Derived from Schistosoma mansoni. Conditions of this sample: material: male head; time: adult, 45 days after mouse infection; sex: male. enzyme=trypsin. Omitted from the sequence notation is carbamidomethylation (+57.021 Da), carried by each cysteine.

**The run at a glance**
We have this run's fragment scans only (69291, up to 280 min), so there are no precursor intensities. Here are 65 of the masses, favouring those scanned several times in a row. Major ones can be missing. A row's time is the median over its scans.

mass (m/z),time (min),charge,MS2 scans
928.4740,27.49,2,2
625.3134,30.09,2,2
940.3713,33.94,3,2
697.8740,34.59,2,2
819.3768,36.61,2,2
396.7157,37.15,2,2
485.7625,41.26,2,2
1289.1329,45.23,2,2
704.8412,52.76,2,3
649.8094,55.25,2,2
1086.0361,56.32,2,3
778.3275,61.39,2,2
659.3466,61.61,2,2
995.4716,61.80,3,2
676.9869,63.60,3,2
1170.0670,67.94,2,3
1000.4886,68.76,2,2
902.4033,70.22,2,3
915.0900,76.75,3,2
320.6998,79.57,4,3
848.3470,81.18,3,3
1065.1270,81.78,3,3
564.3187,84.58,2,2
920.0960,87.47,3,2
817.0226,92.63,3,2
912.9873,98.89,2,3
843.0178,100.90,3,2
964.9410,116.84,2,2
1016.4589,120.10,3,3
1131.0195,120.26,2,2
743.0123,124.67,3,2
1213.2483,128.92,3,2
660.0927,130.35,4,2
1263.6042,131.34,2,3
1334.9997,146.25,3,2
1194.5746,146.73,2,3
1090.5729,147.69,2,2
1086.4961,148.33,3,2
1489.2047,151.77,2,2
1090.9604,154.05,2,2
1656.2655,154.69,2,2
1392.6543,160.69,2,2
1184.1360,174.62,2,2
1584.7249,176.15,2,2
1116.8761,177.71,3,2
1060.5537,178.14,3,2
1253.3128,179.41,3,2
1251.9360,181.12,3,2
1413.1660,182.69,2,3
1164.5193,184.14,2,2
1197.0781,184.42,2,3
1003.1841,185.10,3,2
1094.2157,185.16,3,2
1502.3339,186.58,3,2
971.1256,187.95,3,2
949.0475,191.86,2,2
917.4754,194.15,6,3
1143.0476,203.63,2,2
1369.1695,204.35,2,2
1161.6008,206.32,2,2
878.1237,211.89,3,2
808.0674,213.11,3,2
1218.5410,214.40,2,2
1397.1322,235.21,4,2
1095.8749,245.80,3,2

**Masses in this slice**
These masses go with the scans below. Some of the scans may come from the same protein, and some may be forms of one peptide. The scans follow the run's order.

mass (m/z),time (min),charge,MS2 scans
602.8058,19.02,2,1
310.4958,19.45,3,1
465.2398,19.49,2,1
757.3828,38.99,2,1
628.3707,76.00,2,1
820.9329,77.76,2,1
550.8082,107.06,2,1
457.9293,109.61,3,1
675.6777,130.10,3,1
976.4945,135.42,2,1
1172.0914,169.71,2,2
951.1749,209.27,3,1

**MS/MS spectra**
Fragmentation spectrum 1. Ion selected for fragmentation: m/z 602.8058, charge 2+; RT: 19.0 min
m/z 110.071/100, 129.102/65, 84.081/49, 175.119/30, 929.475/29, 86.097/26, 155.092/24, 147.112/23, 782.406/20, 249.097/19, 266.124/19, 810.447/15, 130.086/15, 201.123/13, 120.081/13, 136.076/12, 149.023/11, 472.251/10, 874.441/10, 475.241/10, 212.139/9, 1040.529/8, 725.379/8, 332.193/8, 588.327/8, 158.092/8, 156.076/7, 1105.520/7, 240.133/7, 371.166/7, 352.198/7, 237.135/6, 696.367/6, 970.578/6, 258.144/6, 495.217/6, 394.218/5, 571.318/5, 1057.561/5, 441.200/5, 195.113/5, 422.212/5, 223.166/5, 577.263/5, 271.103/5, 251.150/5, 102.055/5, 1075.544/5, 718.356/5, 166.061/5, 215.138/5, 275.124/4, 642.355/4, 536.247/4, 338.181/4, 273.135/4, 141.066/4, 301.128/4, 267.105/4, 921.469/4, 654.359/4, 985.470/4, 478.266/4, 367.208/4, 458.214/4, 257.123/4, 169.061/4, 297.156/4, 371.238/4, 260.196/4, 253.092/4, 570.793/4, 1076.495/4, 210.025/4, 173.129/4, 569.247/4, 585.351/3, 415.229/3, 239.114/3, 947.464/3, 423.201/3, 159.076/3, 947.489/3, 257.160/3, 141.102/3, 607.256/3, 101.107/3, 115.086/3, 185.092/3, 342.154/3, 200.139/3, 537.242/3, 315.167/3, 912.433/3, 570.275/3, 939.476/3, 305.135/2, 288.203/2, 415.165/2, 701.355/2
Marked peaks: immonium K-17 = 84.081 | immonium L/I = 86.097 | immonium K = 101.107 | immonium H = 110.071 | immonium F = 120.081 | immonium Y = 136.076 | y1-17 = 158.092 | y1 = 175.119 | b2-64 = 212.139 | y2 = 338.181 | internal FGH = 342.154 | b3 = 423.201 | y3-17 = 458.214 | y3 = 475.241 | y4 = 588.327 | y5 = 725.379 | y6 = 782.406 | y7-17 = 912.433 | y7 = 929.475 | y8-17 = 1040.529 | y8 = 1057.561
Top hit: M[Oxidation]KFGHLHYR (99%)
From: Cytochrome b-c1 complex subunit 8 (G4VIZ2)

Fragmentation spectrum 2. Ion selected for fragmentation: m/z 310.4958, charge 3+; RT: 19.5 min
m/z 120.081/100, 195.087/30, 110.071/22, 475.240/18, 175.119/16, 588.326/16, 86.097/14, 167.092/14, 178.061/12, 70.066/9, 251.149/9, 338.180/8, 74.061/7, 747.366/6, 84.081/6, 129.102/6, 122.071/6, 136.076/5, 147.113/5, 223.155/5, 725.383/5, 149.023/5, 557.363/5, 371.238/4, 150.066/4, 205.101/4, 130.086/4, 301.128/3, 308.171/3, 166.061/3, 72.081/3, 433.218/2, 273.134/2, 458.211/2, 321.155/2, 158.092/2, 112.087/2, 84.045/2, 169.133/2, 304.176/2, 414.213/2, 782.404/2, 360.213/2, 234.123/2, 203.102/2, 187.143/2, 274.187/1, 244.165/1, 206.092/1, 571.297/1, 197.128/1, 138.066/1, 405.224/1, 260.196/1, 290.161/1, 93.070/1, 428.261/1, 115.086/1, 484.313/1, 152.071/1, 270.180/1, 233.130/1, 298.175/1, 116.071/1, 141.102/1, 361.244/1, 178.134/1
Relative to scan 1, this peptide measures about 275.13 Da lighter. The peaks in common include scan 1's y1, y2, y3, y4, y5 and y6.
Marked peaks: immonium L/I = 86.097 | immonium H = 110.071 | immonium R-17 = 112.087 | immonium F = 120.081 | immonium Y = 136.076 | y1-17 = 158.092 | internal GH-28 = 167.092 | y1 = 175.119 | internal GH = 195.087 | internal HL-28 = 223.155 | internal HL = 251.149 | internal HY-28 = 273.134 | internal HY = 301.128 | internal GHL = 308.171 | y2-17 = 321.155 | y2 = 338.180 | internal LHY = 414.213 | y3-17 = 458.211 | y3 = 475.240 | y4-17 = 571.297 | y4 = 588.326 | y5 = 725.383 | y6 = 782.404
Top hit: FGHLHYR (99%)
From: Cytochrome b-c1 complex subunit 8 (G4VIZ2)

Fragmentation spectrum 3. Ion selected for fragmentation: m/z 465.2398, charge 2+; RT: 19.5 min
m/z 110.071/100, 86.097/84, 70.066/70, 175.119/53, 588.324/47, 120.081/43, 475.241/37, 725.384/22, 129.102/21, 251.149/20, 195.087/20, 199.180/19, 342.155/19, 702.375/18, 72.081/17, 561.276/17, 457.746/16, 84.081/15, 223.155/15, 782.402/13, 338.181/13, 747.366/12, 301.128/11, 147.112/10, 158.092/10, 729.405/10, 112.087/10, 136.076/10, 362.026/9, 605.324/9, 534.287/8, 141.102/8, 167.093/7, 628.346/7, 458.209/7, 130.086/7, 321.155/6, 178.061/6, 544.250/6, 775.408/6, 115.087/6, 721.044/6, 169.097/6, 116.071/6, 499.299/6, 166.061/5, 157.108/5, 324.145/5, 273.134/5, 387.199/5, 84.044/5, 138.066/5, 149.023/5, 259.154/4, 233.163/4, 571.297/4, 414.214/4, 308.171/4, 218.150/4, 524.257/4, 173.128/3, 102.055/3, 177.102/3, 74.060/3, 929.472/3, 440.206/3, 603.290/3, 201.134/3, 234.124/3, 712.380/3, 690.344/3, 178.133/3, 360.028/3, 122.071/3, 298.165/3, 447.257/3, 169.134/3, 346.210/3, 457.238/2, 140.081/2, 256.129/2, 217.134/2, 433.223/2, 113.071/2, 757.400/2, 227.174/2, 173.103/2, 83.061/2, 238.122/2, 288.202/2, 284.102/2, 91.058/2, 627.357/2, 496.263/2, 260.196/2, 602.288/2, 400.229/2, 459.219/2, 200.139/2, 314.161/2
Same neutral mass as scan 2, at another charge and at about the same time. The peaks in common include that scan's y1, y2, y3, y4, y5 and y6.
Marked peaks: immonium L/I = 86.097 | immonium H = 110.071 | immonium R-17 = 112.087 | immonium F = 120.081 | immonium Y = 136.076 | y1-18 = 157.108 | y1-17 = 158.092 | internal GH-28 = 167.093 | y1 = 175.119 | a2 = 177.102 | internal GH = 195.087 | internal HL-28 = 223.155 | internal HL = 251.149 | internal HY-28 = 273.134 | internal HY = 301.128 | internal GHL = 308.171 | a3 = 314.161 | y2-17 = 321.155 | b3-18 = 324.145 | y2 = 338.181 | b3 = 342.155 | internal LHY = 414.214 | y3-17 = 458.209 | y3 = 475.241 | y4-17 = 571.297 | y4 = 588.324 | y5 = 725.384 | y6 = 782.402 | precursor = 929.472
Top hit: FGHLHYR (99%)
From: Cytochrome b-c1 complex subunit 8 (G4VIZ2)

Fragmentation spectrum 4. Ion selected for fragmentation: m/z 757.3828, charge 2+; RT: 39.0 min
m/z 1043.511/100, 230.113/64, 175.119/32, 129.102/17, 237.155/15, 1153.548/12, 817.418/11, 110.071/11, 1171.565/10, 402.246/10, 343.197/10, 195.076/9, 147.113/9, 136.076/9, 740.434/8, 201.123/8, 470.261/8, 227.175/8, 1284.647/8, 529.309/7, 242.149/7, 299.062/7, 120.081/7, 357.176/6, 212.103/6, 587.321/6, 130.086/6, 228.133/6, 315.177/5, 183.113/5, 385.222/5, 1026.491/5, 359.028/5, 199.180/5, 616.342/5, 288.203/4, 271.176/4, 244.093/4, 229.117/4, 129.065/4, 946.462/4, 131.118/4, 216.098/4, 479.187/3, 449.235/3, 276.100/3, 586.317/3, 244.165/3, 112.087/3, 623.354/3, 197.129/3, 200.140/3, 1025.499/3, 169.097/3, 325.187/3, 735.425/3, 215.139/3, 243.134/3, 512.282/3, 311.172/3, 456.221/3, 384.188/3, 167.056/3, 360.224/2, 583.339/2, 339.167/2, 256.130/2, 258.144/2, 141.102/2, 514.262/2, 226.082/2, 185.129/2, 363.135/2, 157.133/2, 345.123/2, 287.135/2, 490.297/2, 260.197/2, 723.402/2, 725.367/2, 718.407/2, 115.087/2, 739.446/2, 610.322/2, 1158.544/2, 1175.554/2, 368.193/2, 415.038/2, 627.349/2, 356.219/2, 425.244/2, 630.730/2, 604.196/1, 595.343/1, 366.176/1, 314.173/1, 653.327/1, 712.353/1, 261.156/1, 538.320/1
Marked peaks: immonium R-17 = 112.087 | y1 = 175.119 | b2-18 = 212.103 | b2 = 230.113 | internal QI = 242.149 | internal SGI = 258.144 | y2-17 = 271.176 | y2 = 288.203 | b3-18 = 325.187 | b3 = 343.197 | y5-17 = 512.282 | y5 = 529.309 | y6 = 616.342 | y8 = 817.418 | y9 = 946.462 | y10-18 = 1025.499 | y10-17 = 1026.491 | y10 = 1043.511 | y11-18 = 1153.548 | y11 = 1171.565 | y12 = 1284.647
Top hit: TQIQPESNSPSGIR (99%)
From: Putative homer (A0A3Q0KDV8)

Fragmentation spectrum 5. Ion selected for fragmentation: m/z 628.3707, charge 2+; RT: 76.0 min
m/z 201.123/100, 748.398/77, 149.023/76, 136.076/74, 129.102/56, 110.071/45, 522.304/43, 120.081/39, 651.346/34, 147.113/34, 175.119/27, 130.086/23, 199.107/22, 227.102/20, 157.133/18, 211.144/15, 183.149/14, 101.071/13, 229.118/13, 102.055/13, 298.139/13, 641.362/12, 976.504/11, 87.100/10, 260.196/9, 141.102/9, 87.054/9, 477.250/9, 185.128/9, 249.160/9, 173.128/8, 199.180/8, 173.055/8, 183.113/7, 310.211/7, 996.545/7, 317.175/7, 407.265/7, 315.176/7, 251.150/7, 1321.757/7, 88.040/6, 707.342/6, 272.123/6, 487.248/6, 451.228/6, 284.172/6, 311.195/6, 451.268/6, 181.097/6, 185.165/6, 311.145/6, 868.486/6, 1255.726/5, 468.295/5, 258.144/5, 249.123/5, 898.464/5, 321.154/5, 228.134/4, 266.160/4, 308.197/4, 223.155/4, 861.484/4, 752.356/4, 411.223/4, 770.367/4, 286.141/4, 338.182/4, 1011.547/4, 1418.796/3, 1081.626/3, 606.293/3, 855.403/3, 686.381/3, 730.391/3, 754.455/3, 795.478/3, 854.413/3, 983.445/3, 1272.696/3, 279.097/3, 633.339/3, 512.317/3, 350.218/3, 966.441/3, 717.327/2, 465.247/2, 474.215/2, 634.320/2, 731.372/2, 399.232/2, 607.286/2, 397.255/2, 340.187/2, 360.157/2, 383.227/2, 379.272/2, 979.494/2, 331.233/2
Marked peaks: immonium N = 87.054 | immonium Q = 101.071 | immonium E = 102.055 | y1-18 = 129.102 | y1-17 = 130.086 | y1 = 147.113 | y2 = 260.196 | y5^2 = 308.197 | b3 = 399.232 | b4 = 512.317 | b5 = 641.362 | b6 = 754.455 | b7 = 868.486 | b8 = 996.545 | y9-18 = 1081.626 | precursor = 1255.726
Top hit: RLEIEINQLK (80%)
From: Putative homer (A0A3Q0KDV8), if the peptide is right
Another precursor seems to contribute: DGVQFTEGCIK, 2+, precursor 627.29. Ions: b2 = 173.055 | b3 = 272.123 | y4 = 477.250 | y5 = 606.293 | y6 = 707.342

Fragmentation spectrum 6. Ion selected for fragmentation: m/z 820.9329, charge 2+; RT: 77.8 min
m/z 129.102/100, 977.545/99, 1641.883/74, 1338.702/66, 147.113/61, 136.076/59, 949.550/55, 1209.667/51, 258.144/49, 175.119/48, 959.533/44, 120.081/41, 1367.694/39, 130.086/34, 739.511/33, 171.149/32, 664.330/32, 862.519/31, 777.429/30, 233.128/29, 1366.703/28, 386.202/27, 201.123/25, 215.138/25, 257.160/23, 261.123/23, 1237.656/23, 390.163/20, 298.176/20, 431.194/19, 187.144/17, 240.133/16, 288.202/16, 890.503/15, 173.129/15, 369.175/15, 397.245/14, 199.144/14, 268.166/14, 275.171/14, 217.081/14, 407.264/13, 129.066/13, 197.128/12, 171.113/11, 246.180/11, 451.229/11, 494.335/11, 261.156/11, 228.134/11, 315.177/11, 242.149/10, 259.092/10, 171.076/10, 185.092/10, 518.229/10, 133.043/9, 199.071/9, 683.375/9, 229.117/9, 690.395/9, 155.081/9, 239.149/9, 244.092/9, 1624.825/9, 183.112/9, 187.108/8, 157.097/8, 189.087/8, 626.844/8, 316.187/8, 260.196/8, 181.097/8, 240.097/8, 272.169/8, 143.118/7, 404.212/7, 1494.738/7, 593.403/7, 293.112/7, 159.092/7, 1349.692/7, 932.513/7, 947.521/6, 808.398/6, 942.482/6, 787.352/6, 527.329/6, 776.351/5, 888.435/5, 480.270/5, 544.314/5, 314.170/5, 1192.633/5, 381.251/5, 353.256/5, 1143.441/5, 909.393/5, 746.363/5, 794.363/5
Marked peaks: y1-18 = 129.102 | y1-17 = 130.086 | immonium Y = 136.076 | y1 = 147.113 | y2-18 = 257.160 | y2-17 = 258.144 | y2 = 275.171 | internal LSP = 298.176 | y3-18 = 386.202 | internal PYE = 390.163 | y3 = 404.212 | b9-18^2 = 480.270 | b5 = 527.329 | y5 = 664.330 | b6 = 690.395 | b7 = 777.429 | a8 = 862.519 | b8 = 890.503 | a9 = 949.550 | b9-18 = 959.533 | b9 = 977.545 | a11 = 1209.667 | b11 = 1237.656 | a12 = 1338.702 | b12-17 = 1349.692 | b12 = 1366.703 | b13 = 1494.738
Top hit: RGVITYSLSPYEQK (99%)
From: Cytochrome b-c1 complex subunit 8 (G4VIZ2)

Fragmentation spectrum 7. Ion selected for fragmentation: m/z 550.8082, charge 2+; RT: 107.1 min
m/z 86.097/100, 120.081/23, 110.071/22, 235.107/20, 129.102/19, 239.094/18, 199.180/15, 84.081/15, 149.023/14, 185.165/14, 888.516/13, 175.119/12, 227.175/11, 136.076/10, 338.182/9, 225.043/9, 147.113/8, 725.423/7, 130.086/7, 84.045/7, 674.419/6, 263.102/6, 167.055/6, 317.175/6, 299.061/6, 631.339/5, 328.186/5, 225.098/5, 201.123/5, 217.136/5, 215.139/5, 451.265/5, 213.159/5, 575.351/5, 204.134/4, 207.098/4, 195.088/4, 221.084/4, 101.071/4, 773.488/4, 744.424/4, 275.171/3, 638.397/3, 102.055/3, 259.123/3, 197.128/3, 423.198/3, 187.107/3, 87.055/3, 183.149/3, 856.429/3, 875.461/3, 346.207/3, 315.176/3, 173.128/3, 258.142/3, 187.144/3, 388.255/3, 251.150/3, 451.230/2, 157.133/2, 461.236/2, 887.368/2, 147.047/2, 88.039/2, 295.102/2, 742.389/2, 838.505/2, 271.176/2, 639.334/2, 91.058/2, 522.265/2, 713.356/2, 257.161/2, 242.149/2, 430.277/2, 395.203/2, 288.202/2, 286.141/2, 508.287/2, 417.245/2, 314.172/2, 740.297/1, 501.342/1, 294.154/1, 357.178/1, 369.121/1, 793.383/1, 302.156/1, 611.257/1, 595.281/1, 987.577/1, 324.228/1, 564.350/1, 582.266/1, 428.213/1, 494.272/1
Marked peaks: immonium Q-17 = 84.045 | immonium K-17 = 84.081 | immonium L/I = 86.097 | a1 = 88.039 | immonium Q = 101.071 | immonium H = 110.071 | immonium F = 120.081 | y1-18 = 129.102 | y1-17 = 130.086 | y1 = 147.113 | a2 = 235.107 | y2-18 = 257.161 | y2-17 = 258.142 | b2 = 263.102 | y2 = 275.171 | internal ISH = 338.182 | b6^2 = 357.178 | y3 = 388.255 | internal ISHL = 451.265 | y4 = 501.342 | b5-18 = 582.266 | y5 = 638.397 | b6 = 713.356 | y6 = 725.423 | y7 = 838.505
Top hit: DFISHLLQK (99%)
From: Putative calcium/calmodulin-dependent protein kinase (A0A3Q0KH15)
Another precursor seems to contribute: IVDVVTSVLR, 2+, precursor 550.84. Ions: y1 = 175.119 | b2 = 213.159 | y2 = 288.202 | b3 = 328.186 | y5 = 575.351 | y6 = 674.419 | y7 = 773.488 | y8 = 888.516 | y9 = 987.577

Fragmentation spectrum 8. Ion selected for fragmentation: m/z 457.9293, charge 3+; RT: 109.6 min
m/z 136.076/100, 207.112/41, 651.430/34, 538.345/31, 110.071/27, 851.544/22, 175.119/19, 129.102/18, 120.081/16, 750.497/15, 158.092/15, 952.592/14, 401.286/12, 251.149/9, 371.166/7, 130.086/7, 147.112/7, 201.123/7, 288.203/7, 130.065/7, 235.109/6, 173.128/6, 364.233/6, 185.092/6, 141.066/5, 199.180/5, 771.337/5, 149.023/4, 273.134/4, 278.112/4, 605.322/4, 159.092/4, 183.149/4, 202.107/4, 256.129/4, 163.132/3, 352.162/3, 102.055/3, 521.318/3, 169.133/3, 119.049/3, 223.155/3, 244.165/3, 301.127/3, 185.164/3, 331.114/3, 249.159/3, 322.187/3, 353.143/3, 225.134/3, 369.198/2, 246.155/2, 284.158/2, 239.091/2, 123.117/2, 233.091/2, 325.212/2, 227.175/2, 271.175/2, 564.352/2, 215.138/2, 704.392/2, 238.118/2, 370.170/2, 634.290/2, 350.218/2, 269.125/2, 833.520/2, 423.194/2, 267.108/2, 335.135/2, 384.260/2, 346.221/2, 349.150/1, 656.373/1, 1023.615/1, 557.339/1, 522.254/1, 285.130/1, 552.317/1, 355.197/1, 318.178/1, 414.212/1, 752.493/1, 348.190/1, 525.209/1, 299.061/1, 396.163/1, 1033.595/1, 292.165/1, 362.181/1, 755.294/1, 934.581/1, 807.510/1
Marked peaks: immonium H = 110.071 | immonium Y = 136.076 | y1-17 = 158.092 | internal TV-28 = 173.128 | y1 = 175.119 | internal LL-28 = 199.180 | internal TV = 201.123 | a2 = 207.112 | internal LH-28 = 223.155 | internal LL = 227.175 | b2 = 235.109 | internal LH = 251.149 | y2-17 = 271.175 | internal YN = 278.112 | y2 = 288.203 | b3 = 349.150 | internal VLH = 350.218 | internal LHL = 364.233 | y3-17 = 384.260 | y3 = 401.286 | y4-17 = 521.318 | y4 = 538.345 | y5 = 651.430 | y6 = 750.497 | y7 = 851.544 | y8-18 = 934.581 | y8 = 952.592
Top hit: AYNATTVLHLLR (99%)
From: Putative calcium/calmodulin-dependent protein kinase (A0A3Q0KH15)

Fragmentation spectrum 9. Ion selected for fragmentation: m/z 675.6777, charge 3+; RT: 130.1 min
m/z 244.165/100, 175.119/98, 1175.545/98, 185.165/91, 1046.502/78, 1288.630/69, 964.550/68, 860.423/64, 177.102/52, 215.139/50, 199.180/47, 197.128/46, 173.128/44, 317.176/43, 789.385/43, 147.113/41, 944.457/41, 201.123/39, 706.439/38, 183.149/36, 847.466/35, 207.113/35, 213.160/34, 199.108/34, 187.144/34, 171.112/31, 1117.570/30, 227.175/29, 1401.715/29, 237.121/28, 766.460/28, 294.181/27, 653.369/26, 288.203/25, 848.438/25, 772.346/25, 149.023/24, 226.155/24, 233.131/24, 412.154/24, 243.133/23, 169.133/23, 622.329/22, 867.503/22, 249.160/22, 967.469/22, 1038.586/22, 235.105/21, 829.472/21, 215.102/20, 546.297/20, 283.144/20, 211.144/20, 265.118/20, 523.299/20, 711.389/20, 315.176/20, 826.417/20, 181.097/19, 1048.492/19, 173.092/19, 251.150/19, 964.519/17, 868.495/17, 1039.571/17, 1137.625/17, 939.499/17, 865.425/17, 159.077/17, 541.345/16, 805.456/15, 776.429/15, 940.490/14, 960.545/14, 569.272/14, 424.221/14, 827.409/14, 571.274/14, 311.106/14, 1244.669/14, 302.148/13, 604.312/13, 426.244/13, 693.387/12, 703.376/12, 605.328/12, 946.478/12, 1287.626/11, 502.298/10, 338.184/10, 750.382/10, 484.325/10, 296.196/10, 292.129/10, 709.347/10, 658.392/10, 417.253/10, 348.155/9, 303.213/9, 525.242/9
Marked peaks: y1 = 175.119 | a2 = 185.165 | b2 = 213.160 | b3-18 = 296.196 | y2 = 303.213 | internal TYM[Oxidation] = 412.154 | y3 = 417.253 | internal ITYM[Oxidation] = 525.242 | y4 = 546.297 | y13^3 = 571.274 | y6 = 789.385 | y7 = 860.423 | y8 = 1046.502 | y9 = 1175.545 | y10 = 1288.630 | y11 = 1401.715
Top hit: VITYM[Oxidation]IIEWANEENKR (99%)
From: Cytochrome b-c1 complex subunit 8 (G4VIZ2)

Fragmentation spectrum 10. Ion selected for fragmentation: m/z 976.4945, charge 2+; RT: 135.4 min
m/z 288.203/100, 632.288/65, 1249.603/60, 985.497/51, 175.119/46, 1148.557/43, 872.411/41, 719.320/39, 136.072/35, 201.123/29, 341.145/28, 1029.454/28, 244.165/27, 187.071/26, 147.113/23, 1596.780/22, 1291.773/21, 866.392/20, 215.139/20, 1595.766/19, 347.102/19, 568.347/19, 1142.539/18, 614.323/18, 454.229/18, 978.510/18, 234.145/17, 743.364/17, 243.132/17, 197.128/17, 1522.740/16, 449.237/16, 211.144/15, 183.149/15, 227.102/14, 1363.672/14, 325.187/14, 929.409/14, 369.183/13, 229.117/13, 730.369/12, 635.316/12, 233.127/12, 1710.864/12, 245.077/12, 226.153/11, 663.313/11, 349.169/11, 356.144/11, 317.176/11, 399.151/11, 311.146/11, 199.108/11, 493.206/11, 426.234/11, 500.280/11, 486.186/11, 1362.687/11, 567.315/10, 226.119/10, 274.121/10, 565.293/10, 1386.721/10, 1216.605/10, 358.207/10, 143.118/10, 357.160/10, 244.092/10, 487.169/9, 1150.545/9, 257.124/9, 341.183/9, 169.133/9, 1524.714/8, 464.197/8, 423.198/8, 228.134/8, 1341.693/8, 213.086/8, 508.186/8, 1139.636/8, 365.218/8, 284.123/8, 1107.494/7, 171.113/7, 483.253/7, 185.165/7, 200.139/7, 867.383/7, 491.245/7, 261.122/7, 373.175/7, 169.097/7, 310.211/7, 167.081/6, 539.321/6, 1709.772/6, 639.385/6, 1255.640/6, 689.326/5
Marked peaks: y1 = 147.113 | a2 = 201.123 | b2 = 229.117 | y2 = 234.145 | y3 = 349.169 | y4 = 464.197 | b5-18 = 565.293 | y6 = 632.288 | y7 = 719.320 | y8 = 866.392 | y9 = 1029.454 | y10 = 1142.539 | b10-17 = 1216.605 | y11 = 1255.640 | y14 = 1595.766 | y14 isotope = 1596.780
Top hit: DLKPENLLYFSPADDSK (90%)
From: Putative calcium/calmodulin-dependent protein kinase (A0A3Q0KH15)

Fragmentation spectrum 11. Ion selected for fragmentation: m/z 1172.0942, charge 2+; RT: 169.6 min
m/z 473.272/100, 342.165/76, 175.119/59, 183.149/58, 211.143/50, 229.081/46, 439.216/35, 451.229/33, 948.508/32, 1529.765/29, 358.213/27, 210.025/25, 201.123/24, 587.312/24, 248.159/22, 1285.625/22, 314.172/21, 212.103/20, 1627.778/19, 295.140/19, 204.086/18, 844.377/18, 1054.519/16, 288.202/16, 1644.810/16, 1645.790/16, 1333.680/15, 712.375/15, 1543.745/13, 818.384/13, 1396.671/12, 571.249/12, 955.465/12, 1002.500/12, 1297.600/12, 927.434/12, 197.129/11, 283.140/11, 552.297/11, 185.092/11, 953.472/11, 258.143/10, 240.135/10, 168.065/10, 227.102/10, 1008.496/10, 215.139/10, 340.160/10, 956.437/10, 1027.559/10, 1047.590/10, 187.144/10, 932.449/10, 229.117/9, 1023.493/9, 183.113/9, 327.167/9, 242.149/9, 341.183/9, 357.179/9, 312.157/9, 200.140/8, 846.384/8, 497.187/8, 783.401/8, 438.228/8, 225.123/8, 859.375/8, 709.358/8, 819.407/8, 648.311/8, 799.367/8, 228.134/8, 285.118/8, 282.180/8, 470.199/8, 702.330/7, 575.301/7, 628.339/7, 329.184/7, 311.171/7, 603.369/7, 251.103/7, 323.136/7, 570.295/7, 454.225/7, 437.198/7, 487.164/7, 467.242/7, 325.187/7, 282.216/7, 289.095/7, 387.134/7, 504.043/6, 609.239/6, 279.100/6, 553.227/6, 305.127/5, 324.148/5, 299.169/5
Marked peaks: b2 = 229.081 | y2 = 248.159 | a3 = 314.172 | internal INP = 325.187 | internal PQT = 327.167 | internal NPQ = 340.160 | b3 = 342.165 | y3-18 = 358.213 | b4 = 439.216 | y4 = 473.272 | internal CQAH = 497.187 | b5 = 552.297 | y5 = 587.312 | y11^2 = 628.339 | b16-17^2 = 927.434 | y8 = 948.508 | y9 = 1047.590 | y13 = 1543.745 | y14-17 = 1627.778 | y14 = 1644.810
Top hit: [Acetyl]-GELPIFTCQAHVFTINPQTK (99%)
From: Putative homer (A0A3Q0KDV8)

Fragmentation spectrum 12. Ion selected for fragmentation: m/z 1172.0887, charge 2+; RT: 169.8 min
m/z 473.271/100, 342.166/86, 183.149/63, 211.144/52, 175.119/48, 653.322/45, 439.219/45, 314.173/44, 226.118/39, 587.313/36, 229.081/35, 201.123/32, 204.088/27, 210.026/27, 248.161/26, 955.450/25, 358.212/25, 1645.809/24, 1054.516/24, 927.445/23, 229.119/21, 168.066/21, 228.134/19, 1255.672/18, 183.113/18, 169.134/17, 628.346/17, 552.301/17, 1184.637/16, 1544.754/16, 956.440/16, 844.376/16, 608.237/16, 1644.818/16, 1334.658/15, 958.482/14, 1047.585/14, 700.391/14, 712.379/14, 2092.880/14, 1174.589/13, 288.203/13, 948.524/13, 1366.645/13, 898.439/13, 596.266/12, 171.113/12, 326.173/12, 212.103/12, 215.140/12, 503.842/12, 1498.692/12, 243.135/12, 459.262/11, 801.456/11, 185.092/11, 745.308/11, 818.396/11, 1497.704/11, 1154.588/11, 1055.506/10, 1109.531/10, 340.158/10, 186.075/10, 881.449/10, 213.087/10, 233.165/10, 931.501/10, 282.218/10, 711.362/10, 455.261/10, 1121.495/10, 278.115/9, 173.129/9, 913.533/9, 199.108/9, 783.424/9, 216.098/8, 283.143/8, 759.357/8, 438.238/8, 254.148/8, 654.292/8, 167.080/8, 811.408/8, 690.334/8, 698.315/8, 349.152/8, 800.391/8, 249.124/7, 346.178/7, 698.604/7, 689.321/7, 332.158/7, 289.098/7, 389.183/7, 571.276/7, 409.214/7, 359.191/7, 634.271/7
The same precursor as scan 11 and at about the same time. Recurring here: scan 11's b5, y2, y4, y5, y8, y9, y11^2 and y14.
Marked peaks: b2 = 229.081 | y2 = 248.161 | a3 = 314.173 | b3 = 342.166 | y3-18 = 358.212 | y3-17 = 359.191 | b4 = 439.219 | y4-18 = 455.261 | internal PIFT = 459.262 | y4 = 473.271 | b5 = 552.301 | y5 = 587.313 | y11^2 = 628.346 | y6 = 700.391 | y7-18 = 783.424 | y7 = 801.456 | b16-17^2 = 927.445 | y8-17 = 931.501 | y8 = 948.524 | y9 = 1047.585 | y10 = 1184.637 | y11 = 1255.672 | y14 = 1644.818 | y14 isotope = 1645.809
Top hit: [Acetyl]-GELPIFTCQAHVFTINPQTK (99%)
From: Putative homer (A0A3Q0KDV8)

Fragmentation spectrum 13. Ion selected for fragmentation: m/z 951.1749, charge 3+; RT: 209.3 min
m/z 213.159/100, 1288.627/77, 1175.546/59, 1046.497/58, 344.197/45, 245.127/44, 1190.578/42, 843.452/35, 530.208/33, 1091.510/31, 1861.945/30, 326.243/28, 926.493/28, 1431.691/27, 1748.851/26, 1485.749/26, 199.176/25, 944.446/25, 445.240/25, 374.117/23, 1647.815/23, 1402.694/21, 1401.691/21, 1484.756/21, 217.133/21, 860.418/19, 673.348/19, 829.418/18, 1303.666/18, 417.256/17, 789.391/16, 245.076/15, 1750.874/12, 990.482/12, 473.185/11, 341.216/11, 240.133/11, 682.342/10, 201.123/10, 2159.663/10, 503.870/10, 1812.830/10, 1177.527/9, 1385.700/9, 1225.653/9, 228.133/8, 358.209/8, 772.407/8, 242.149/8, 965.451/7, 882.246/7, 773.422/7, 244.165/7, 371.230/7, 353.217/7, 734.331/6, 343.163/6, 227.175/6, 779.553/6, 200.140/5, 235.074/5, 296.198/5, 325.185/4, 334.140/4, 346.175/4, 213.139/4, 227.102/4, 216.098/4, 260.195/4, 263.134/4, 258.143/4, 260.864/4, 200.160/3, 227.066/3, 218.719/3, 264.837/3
Against scan 9, this peptide measures about 826.49 Da heavier. Shared peaks include scan 9's b2, y3, y6, y7, y8, y9, y10 and y11.
Marked peaks: b2 = 213.159 | internal VGT-18 = 240.133 | internal VGT = 258.143 | b3 = 326.243 | internal PFV = 344.197 | internal TPF = 346.175 | internal IVGT = 371.230 | y3 = 417.256 | internal TPFV = 445.240 | y6 = 789.391 | y7 = 860.418 | y8 = 1046.497 | y9 = 1175.546 | y10 = 1288.627 | y11 = 1401.691 | y11 isotope = 1402.694 | y13-64 = 1647.815 | y14-64 = 1748.851 | y15-64 = 1861.945
Top hit: VLIVGTPFVITYM[Oxidation]IIEWANEENKR (90%)
From: Cytochrome b-c1 complex subunit 8 (G4VIZ2)

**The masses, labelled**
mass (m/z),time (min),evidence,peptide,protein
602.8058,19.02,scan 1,M[Oxidation]KFGHLHYR,Cytochrome b-c1 complex subunit 8 (G4VIZ2)
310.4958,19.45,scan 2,FGHLHYR,Cytochrome b-c1 complex subunit 8 (G4VIZ2)
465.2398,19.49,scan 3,FGHLHYR,Cytochrome b-c1 complex subunit 8 (G4VIZ2)
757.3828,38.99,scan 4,TQIQPESNSPSGIR,Putative homer (A0A3Q0KDV8)
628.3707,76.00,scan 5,RLEIEINQLK (uncertain),"Putative homer (A0A3Q0KDV8), if the peptide is right"
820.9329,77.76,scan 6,RGVITYSLSPYEQK,Cytochrome b-c1 complex subunit 8 (G4VIZ2)
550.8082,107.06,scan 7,DFISHLLQK,Putative calcium/calmodulin-dependent protein kinase (A0A3Q0KH15)
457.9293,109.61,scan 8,AYNATTVLHLLR,Putative calcium/calmodulin-dependent protein kinase (A0A3Q0KH15)
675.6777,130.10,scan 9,VITYM[Oxidation]IIEWANEENKR,Cytochrome b-c1 complex subunit 8 (G4VIZ2)
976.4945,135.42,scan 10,DLKPENLLYFSPADDSK,Putative calcium/calmodulin-dependent protein kinase (A0A3Q0KH15)
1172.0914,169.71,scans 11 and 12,[Acetyl]-GELPIFTCQAHVFTINPQTK,Putative homer (A0A3Q0KDV8)
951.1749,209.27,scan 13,VLIVGTPFVITYM[Oxidation]IIEWANEENKR,Cytochrome b-c1 complex subunit 8 (G4VIZ2)

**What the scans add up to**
- Scans 1, 2, 3, 6, 9 and 13: 5 peptides of Cytochrome b-c1 complex subunit 8 (G4VIZ2). These scans cover residues 1-23 and 44-67 of its 77 residues.
- Scans 4, 11 and 12: 2 peptides of Putative homer (A0A3Q0KDV8). These scans cover residues 2-21 and 116-129 of its 385 residues. Scan 5 may belong here too.
- Scans 7, 8 and 10: 3 peptides of Putative calcium/calmodulin-dependent protein kinase (A0A3Q0KH15). These scans cover residues 145-161, 259-267 and 315-326 of its 422 residues.